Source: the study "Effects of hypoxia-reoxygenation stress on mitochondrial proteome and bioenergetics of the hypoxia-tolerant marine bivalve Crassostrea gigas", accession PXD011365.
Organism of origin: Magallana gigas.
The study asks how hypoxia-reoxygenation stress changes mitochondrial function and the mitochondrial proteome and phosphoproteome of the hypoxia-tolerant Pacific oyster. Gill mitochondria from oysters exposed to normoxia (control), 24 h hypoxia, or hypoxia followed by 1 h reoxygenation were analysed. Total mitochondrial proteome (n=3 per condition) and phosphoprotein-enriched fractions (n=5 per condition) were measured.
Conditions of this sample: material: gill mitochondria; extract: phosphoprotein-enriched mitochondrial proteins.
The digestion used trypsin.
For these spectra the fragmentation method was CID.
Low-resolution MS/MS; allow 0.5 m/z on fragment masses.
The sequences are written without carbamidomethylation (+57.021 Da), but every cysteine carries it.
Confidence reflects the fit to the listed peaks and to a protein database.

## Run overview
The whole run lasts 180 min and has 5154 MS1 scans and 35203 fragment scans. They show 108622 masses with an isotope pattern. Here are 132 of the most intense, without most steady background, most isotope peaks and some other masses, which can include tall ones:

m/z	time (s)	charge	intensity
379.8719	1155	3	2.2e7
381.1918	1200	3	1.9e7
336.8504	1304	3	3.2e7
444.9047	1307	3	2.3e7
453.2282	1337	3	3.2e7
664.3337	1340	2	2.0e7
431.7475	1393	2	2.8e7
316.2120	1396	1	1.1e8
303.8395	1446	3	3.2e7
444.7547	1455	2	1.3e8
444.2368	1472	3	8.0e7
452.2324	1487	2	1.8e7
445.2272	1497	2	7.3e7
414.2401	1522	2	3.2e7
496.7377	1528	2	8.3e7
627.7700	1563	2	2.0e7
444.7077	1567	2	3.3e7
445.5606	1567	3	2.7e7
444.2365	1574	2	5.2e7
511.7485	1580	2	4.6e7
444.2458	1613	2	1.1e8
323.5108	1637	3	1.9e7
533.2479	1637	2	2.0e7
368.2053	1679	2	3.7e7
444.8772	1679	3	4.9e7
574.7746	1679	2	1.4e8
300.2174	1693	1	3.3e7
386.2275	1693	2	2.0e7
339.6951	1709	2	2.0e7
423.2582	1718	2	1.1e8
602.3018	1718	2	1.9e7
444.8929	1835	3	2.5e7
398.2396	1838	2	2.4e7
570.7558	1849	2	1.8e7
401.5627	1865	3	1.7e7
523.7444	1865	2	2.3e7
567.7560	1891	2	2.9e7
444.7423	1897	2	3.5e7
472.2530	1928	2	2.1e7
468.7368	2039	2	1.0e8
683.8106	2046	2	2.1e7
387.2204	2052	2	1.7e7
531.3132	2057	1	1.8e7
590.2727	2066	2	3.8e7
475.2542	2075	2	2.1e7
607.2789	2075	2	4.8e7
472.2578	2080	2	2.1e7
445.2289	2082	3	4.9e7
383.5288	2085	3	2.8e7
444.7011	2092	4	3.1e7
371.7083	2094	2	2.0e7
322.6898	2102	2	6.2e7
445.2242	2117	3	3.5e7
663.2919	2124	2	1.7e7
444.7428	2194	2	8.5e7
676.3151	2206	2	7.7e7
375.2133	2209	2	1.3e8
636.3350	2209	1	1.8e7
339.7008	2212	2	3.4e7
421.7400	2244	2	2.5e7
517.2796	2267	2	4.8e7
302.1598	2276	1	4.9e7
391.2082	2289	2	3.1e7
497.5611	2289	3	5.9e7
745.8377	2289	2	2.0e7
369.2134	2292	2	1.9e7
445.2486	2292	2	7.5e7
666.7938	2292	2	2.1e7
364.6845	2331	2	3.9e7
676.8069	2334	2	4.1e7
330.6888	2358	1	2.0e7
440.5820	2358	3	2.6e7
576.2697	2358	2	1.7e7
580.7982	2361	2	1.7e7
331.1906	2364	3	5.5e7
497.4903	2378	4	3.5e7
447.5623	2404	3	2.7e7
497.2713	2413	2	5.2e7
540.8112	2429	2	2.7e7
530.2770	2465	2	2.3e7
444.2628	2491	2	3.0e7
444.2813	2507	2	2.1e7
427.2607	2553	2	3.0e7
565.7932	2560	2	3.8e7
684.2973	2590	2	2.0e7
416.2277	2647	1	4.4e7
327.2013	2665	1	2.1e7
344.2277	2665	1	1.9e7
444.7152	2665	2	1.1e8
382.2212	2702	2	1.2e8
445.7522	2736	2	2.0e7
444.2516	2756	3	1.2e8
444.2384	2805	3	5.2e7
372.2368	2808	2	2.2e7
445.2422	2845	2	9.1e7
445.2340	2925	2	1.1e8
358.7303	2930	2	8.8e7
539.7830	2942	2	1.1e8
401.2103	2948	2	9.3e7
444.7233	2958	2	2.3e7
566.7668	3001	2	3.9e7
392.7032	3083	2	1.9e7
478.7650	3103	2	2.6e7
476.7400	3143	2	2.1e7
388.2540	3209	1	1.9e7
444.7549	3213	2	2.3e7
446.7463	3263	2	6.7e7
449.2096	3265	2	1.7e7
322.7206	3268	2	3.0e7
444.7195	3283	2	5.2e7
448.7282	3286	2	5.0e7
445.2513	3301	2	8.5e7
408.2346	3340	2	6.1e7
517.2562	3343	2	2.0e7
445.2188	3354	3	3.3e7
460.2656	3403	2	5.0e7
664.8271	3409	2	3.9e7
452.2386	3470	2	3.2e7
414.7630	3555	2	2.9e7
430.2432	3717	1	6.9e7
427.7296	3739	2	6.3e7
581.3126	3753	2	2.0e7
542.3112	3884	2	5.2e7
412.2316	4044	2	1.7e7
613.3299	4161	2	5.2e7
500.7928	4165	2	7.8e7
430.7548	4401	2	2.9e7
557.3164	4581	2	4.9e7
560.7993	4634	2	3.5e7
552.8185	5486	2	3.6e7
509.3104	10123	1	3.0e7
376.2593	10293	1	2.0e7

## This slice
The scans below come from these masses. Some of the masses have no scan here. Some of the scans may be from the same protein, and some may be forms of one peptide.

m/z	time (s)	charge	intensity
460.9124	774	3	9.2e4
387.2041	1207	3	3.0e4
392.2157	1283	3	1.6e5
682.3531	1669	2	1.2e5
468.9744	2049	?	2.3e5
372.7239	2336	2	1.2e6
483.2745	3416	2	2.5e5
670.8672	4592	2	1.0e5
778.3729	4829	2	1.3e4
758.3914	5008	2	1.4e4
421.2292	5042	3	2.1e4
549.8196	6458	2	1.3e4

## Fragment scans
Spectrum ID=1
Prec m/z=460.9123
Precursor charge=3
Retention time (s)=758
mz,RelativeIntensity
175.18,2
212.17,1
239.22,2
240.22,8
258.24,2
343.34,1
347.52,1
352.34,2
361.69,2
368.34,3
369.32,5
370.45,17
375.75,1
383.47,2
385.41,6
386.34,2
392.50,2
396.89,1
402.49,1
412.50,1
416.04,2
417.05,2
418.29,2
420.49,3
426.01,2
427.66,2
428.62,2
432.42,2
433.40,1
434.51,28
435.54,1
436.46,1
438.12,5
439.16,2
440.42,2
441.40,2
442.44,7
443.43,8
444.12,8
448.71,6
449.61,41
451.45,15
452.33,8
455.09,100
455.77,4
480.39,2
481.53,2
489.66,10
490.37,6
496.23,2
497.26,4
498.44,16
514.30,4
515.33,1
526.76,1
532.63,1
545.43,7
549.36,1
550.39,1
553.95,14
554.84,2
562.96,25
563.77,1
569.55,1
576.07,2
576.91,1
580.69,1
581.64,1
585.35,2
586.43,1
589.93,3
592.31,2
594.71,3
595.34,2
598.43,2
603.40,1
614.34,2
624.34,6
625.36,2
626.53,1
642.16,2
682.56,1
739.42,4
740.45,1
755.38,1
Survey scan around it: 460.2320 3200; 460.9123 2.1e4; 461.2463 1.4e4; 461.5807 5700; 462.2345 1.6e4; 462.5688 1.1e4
Assigned peaks: y3 +PIR = 385.41, y8²⁺ = 498.44, y9²⁺ +E = 562.96, y9-H2O²⁺ = 553.95, b2-NH3 = 240.22, y6²⁺ or b6²⁺ = 370.45, y7²⁺ or b7²⁺ = 434.51, precursor-H2O³⁺ = 455.09
Peptide: QQEQKPQEPIR, 0.99
Protein: Cystatin domain-containing protein (A0A8W8M191, Magallana gigas)

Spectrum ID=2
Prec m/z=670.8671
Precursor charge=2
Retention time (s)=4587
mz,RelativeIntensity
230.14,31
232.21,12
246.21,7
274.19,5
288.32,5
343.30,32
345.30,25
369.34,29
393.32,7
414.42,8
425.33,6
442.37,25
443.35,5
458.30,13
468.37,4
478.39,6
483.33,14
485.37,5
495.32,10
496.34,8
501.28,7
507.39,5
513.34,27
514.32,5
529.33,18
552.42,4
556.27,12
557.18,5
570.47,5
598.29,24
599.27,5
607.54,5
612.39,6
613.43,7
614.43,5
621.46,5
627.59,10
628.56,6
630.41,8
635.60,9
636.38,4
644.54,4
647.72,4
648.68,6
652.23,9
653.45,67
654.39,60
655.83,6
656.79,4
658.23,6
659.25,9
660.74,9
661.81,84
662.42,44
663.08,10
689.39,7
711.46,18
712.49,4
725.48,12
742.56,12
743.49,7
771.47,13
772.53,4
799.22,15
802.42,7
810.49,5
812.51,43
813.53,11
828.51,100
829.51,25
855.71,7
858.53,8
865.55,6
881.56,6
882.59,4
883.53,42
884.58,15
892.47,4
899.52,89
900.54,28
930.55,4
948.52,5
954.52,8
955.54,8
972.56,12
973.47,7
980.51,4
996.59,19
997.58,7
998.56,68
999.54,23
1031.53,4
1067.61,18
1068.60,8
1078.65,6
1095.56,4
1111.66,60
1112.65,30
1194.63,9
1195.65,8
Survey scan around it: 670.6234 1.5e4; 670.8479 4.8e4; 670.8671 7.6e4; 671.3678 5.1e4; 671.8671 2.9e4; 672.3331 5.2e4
Assigned peaks: y2 +VK = 246.21, y3 +F = 393.32, y4 +Y = 556.27, y6 +TN = 771.47, y7 +G = 828.51, y8 +A = 899.52, y9 +V = 998.56, y10 +I = 1111.66, b2 +TQ = 230.14, b3 +I = 343.30, b4 +V = 442.37, b5 +A = 513.34, b6 +G = 570.47, b9 +TNY = 948.52, b10 +F = 1095.56, b11 +V = 1194.63, y7-H2O = 810.49, y8-H2O = 881.56, y9-H2O = 980.51, b4-NH3 = 425.33, b5-H2O = 495.32, b6-H2O = 552.42, b7-H2O = 653.45, b9-H2O = 930.55, b10-NH3 = 1078.65, a5 = 485.37, a10 = 1067.61, precursor-H2O²⁺ = 661.81, b4 13C = 443.35, b5 13C = 514.32, y4 13C = 557.18, y6 13C = 772.53, y7 13C = 829.51, y8-H2O 13C = 882.59, y8 13C = 900.54, y9 13C = 999.54, y10 13C = 1112.65, b11 13C = 1195.65
Peptide: TQIVAGTNYFVK, 0.99
Protein: Cystatin domain-containing protein (A0A8W8M191, Magallana gigas)

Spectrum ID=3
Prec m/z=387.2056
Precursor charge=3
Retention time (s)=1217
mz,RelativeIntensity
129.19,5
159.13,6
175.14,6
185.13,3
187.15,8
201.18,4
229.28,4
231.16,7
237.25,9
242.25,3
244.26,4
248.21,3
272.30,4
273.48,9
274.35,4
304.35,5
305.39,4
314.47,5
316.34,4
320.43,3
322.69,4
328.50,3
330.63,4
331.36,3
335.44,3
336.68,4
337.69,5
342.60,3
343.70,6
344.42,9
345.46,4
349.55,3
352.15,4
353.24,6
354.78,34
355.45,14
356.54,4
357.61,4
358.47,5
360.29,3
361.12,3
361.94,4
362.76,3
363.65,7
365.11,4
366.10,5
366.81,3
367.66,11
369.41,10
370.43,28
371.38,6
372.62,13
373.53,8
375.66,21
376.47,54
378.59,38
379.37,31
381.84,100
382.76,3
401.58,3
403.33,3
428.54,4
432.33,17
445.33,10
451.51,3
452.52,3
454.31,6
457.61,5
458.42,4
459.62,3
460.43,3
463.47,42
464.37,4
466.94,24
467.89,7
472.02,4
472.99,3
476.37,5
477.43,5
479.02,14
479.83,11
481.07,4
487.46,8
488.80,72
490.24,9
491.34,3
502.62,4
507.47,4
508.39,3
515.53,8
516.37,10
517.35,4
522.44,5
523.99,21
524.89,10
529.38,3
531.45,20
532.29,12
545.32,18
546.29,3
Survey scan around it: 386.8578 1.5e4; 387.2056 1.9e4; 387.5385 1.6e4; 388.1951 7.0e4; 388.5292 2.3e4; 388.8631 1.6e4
Assigned peaks: nothing assigned
Peptide: no confident match

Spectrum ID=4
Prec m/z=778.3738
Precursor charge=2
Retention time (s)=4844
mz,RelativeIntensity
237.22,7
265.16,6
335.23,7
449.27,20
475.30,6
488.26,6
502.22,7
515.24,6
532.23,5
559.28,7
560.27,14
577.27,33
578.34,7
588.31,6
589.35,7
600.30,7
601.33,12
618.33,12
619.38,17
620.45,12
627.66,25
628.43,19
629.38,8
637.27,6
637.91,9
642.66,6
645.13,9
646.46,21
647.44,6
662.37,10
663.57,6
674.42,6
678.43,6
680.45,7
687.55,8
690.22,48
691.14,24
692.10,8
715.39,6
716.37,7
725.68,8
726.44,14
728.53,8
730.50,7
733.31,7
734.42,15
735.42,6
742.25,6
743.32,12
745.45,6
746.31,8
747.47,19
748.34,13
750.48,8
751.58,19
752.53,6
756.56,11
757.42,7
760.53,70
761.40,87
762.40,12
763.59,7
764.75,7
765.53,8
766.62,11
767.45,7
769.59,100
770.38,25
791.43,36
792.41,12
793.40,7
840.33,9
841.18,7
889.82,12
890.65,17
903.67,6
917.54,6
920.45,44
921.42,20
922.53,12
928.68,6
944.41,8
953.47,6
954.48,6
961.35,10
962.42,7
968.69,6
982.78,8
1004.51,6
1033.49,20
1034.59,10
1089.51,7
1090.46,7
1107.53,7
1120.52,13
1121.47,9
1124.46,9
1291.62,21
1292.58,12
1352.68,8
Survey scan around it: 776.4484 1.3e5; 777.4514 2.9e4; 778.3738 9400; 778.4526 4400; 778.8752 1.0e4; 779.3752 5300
Assigned peaks: y3 +MGK = 335.23, y4 +N = 449.27, y5 +Q = 577.27, y6 +I = 690.22, y7 +T = 791.43, y8 +E = 920.45, y9 +L = 1033.49, y10 +S = 1120.52, y12 +GN = 1291.62, y12²⁺ = 646.46, b2 +TY = 265.16, b10 = 1107.53, b12 +NM = 1352.68, y5-H2O = 559.28, y5-NH3 = 560.27, b6-H2O = 618.33, b6-NH3 = 619.38, b10-H2O = 1089.51, b10-NH3 = 1090.46, a2 = 237.22, precursor-H2O²⁺ = 769.59, y5 13C = 578.34, y6 13C = 691.14, y7 13C = 792.41, y8 13C = 921.42, y9 13C = 1034.59, y10 13C = 1121.47, y12 13C = 1292.58
Peptide: TYGNSLETIQNMGK, 0.99
Protein: PCI domain-containing protein (A0A8W8MA47, Magallana gigas)

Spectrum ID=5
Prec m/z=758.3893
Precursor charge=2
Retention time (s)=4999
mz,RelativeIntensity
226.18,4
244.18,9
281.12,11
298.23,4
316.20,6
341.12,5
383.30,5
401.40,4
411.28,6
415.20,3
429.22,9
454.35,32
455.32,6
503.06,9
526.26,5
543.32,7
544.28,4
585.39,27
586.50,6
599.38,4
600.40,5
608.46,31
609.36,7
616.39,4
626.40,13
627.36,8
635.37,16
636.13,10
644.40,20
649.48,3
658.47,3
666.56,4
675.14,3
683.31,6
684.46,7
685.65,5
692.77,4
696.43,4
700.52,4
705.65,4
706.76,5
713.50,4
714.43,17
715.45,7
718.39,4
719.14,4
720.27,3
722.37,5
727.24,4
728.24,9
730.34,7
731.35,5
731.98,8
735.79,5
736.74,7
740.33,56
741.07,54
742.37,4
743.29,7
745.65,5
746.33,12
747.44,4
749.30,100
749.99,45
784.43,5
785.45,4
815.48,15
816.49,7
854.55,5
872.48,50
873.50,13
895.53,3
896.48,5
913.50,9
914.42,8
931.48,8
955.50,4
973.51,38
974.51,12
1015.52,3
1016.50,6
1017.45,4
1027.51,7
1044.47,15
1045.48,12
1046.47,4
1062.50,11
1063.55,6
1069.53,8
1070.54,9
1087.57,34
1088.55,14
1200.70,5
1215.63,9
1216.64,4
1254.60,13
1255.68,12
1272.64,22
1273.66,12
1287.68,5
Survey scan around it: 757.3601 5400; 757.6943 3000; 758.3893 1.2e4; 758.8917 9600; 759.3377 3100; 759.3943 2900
Assigned peaks: y2 +PK = 244.18, y4 +PL = 454.35, y5 +M = 585.39, y6 +E = 714.43, y7 +T = 815.48, y8 +G = 872.48, y9 +T = 973.51, y10 +N = 1087.57, y11 +L = 1200.70, y12 +S = 1287.68, b3 +LDS = 316.20, b4 +L = 429.22, b5 +N = 543.32, b6 +T = 644.40, b9 +GTE = 931.48, b10 +M = 1062.50, b12 +PL = 1272.64, y2-H2O = 226.18, y6-H2O = 696.43, y8-H2O = 854.55, y9-H2O = 955.50, y10-H2O = 1069.53, y10-NH3 = 1070.54, y12-H2O²⁺ = 635.37, b3-H2O = 298.23, b4-H2O = 411.28, b5-NH3 = 526.26, b6-H2O = 626.40, b7-H2O = 683.31, b8-H2O = 784.43, b9-H2O = 913.50, b10-H2O = 1044.47, b12-H2O = 1254.60, a6 = 616.39, precursor-H2O²⁺ = 749.30, y4 13C = 455.32, y5 13C = 586.50, y6 13C = 715.45, y7 13C = 816.49, y8 13C = 873.50, y9 13C = 974.51, b10 13C = 1063.55, y10 13C = 1088.55, b12-H2O 13C = 1255.68, b12 13C = 1273.66
Peptide: LDSLNTGTEMPLPK, 0.99
Protein: RalBP1-associated Eps domain-containing protein 1 (A0A8W8J4M4, Magallana gigas)

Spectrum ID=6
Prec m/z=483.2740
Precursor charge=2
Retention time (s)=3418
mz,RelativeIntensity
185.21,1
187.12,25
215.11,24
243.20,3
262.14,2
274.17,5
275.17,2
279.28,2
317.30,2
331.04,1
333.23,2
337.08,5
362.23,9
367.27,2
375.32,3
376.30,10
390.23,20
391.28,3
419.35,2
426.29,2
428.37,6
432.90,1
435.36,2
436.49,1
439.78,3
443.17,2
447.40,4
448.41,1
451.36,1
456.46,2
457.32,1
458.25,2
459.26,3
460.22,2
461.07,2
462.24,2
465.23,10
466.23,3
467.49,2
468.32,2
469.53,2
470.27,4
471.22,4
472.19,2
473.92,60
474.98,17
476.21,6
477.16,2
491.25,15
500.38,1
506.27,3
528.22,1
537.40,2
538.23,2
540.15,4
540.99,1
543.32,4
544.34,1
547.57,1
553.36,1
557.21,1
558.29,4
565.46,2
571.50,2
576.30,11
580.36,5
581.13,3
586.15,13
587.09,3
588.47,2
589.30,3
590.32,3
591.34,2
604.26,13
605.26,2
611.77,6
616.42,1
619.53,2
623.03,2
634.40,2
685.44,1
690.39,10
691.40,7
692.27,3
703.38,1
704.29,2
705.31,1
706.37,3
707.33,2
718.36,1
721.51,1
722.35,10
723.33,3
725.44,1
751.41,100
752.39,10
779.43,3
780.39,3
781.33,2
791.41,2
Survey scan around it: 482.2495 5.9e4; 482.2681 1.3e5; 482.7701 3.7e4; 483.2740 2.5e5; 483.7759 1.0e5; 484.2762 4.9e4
Assigned peaks: y2 +SR = 262.14, y4 +GA = 390.23, y5 +T = 491.25, y6 +I = 604.26, y7 +F = 751.41, y7²⁺ = 376.30, b2 +TI = 215.11, b3 +F = 362.23, b5 +IT = 576.30, b5-H2O = 558.29, a2 = 187.12, precursor-H2O²⁺ = 473.92, y4 13C = 391.28, y6 13C = 605.26, y7 13C = 752.39
Peptide: TIFITGASR, 0.99
Protein: Hydroxysteroid dehydrogenase-like protein 2 (CGI_10023479, K1QC27, Magallana gigas)

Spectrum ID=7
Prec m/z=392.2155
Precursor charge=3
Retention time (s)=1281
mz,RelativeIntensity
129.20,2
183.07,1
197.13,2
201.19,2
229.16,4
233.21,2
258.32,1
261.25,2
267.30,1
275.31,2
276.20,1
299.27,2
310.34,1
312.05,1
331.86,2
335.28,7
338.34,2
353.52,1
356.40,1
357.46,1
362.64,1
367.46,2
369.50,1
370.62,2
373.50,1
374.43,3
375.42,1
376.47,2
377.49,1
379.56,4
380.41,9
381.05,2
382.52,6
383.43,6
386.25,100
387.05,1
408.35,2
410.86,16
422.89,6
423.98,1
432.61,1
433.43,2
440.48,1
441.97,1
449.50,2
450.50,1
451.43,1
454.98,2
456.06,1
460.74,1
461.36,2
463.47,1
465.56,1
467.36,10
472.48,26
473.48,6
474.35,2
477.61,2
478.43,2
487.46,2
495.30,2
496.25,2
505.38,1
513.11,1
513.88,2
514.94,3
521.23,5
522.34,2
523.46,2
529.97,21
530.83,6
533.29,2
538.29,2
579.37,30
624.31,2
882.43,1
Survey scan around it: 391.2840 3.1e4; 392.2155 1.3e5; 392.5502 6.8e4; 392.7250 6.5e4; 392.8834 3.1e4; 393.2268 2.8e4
Assigned peaks: y2 +KK = 275.31, y6²⁺ = 367.46, y7²⁺ +S = 410.86, y8²⁺ +I = 467.36, b3-NH3 = 338.34, b5-H2O = 495.30
Peptide: QLISAEEEKK, 0.99
Protein: Bicaudal D-like protein 2 (CGI_10026552, K1QW70, Magallana gigas)

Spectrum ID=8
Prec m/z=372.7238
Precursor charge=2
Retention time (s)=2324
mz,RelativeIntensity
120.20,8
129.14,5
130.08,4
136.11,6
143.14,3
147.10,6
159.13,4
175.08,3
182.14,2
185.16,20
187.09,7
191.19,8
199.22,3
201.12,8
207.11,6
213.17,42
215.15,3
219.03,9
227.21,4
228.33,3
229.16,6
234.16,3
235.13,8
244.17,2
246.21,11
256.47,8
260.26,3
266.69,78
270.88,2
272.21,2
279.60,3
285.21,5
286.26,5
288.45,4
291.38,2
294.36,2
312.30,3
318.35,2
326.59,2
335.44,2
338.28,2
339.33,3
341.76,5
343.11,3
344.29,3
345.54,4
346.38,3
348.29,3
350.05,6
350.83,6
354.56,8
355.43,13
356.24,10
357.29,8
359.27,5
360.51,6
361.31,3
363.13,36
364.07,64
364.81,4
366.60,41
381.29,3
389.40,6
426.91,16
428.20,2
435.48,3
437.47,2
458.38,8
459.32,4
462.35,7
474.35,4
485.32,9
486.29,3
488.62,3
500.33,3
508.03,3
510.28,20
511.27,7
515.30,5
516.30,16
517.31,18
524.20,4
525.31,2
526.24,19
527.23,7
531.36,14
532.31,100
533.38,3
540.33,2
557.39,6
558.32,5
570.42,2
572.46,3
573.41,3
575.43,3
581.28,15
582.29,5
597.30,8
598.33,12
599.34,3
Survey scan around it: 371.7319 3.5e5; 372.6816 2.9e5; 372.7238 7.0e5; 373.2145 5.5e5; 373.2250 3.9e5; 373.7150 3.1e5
Assigned peaks: nothing assigned
Peptide: unidentified

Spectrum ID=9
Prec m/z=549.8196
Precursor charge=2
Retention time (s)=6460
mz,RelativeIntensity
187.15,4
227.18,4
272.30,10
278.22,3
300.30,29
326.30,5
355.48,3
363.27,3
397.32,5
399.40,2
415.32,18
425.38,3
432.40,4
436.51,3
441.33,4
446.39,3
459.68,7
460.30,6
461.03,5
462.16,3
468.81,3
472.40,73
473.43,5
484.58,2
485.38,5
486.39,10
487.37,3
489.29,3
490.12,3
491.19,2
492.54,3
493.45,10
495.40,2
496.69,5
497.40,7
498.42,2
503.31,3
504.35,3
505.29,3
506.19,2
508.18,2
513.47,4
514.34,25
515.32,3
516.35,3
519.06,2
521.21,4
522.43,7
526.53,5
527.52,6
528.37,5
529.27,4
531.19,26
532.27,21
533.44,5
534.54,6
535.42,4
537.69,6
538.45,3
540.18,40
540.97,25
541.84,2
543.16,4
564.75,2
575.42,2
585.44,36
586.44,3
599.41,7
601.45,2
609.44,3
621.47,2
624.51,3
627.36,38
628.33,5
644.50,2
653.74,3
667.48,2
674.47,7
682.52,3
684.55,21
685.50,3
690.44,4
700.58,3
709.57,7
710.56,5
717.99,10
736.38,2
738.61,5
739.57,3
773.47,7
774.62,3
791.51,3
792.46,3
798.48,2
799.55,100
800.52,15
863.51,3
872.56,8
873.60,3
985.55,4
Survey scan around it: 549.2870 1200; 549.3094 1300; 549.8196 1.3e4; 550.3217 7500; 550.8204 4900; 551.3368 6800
Assigned peaks: y4 = 472.40, y5 +L = 585.44, y6 +V = 684.55, y7 +D = 799.55, y8 +W = 985.55, y8²⁺ = 493.45, b2 +IW = 300.30, b3 +D = 415.32, b4 +V = 514.34, b5 +L = 627.36, y6-NH3 = 667.48, b3-H2O = 397.32, b5-H2O = 609.44, a2 = 272.30, a4 = 486.39, y4 13C = 473.43, b4 13C = 515.32, y5 13C = 586.44, b5 13C = 628.33, y6 13C = 685.50, y7 13C = 800.52
Peptide: IWDVLPTVR, 0.99
Protein: Tetratricopeptide repeat protein 13 (A0A8W8I3V0, Magallana gigas)

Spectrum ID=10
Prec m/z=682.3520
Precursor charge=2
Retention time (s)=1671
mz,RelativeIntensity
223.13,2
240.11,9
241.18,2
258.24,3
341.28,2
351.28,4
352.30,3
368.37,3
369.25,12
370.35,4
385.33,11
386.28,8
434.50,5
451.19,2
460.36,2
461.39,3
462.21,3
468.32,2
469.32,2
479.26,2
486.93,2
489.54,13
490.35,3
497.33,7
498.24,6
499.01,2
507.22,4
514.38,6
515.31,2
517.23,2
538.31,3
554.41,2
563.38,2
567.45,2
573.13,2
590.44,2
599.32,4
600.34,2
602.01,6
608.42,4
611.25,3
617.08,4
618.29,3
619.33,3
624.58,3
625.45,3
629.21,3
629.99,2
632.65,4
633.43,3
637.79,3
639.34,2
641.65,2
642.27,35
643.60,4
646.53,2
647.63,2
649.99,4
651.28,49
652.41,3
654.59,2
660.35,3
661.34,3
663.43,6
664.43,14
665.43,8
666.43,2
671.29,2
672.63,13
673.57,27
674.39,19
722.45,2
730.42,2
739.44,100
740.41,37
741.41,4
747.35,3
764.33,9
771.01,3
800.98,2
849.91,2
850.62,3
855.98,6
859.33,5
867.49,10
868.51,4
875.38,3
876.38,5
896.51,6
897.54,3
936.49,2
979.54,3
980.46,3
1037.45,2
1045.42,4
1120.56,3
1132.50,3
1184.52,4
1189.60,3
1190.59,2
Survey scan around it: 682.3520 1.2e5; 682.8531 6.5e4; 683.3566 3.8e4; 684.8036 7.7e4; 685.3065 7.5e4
Assigned peaks: y3 +PIR = 385.33, y4 +E = 514.38, y5 +Q = 642.27, y6 +P = 739.44, y7 +K = 867.49, b2 +(pyro)-QQ = 240.11, b3 +E = 369.25, b8 = 979.54, b10 +PI = 1189.60, y3-NH3 = 368.37, y8-H2O²⁺ = 489.54, b2-NH3 = 223.13, b4-H2O = 479.26, a3 = 341.28, precursor-H2O²⁺ = 673.57, y4 13C = 515.31, y6 13C = 740.41, y7 13C = 868.51, b10 13C = 1190.59
Peptide: (pyro)-QQEQKPQEPIR, 0.99
Protein: Cystatin domain-containing protein (A0A8W8M191, Magallana gigas)

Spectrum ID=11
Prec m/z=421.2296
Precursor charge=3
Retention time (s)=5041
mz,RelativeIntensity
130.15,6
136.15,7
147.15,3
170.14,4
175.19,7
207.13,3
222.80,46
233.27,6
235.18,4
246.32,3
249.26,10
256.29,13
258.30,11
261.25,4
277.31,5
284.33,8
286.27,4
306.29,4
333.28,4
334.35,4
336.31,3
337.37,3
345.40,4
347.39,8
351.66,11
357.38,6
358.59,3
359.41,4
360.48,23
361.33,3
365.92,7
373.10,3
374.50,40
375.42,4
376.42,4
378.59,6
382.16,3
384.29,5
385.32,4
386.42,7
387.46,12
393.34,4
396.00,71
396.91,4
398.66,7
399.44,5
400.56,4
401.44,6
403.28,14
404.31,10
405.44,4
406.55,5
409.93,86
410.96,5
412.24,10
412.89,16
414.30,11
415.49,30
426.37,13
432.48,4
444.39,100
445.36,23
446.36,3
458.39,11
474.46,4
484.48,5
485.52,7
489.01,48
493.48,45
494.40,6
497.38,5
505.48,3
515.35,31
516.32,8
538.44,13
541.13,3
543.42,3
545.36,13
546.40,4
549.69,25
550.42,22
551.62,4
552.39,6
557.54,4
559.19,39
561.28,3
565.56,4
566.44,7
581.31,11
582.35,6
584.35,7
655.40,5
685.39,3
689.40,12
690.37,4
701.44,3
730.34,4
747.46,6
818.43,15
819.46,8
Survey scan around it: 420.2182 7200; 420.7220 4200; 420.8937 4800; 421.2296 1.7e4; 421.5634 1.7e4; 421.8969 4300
Assigned peaks: y1 +K = 147.15, y2 +V = 246.32, y3 +T = 347.39, y4 +P = 444.39, y4²⁺ = 222.80, y5 +A = 515.35, y5²⁺ = 258.30, y6 +W = 701.44, y6²⁺ = 351.66, y8²⁺ +HF = 493.48, b2 +YI = 277.31, b3 +H = 414.30, b4 +F = 561.28, b5 +W = 747.46, b5²⁺ = 374.50, b6 +A = 818.43, b6²⁺ = 409.93, b7²⁺ +P = 458.39, y4-H2O = 426.37, a2 or y5-H2O²⁺ = 249.26, y9²⁺ or b9-H2O²⁺ = 549.69, precursor-H2O³⁺ = 415.49, y4 13C = 445.36, y5 13C = 516.32, b6 13C = 819.46
Peptide: YIHFWAPTVK, 0.99
Protein: Mitochondrial pyruvate carrier (A0A8W8JEA2, Magallana gigas)

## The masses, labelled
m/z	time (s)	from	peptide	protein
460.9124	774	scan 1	QQEQKPQEPIR	Cystatin domain-containing protein (A0A8W8M191)
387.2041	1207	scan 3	unknown	-
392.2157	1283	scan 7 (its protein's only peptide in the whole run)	QLISAEEEKK	Bicaudal D-like protein 2 (K1QW70) (rests on one peptide)
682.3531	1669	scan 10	(pyro)-QQEQKPQEPIR	Cystatin domain-containing protein (A0A8W8M191)
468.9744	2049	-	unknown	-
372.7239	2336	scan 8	unknown	-
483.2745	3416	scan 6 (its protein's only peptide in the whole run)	TIFITGASR	Hydroxysteroid dehydrogenase-like protein 2 (K1QC27) (rests on one peptide)
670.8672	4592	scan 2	TQIVAGTNYFVK	Cystatin domain-containing protein (A0A8W8M191)
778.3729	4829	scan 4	TYGNSLETIQNMGK	PCI domain-containing protein (A0A8W8MA47)
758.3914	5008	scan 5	LDSLNTGTEMPLPK	RalBP1-associated Eps domain-containing protein 1 (A0A8W8J4M4)
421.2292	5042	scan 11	YIHFWAPTVK	Mitochondrial pyruvate carrier (A0A8W8JEA2)
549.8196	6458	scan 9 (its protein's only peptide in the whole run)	IWDVLPTVR	Tetratricopeptide repeat protein 13 (A0A8W8I3V0) (rests on one peptide)

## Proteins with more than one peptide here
- Scans 1, 2 and 10: 2 peptides of Cystatin domain-containing protein (A0A8W8M191, Magallana gigas). These scans cover residues 4-14 and 57-68 of its 110 residues.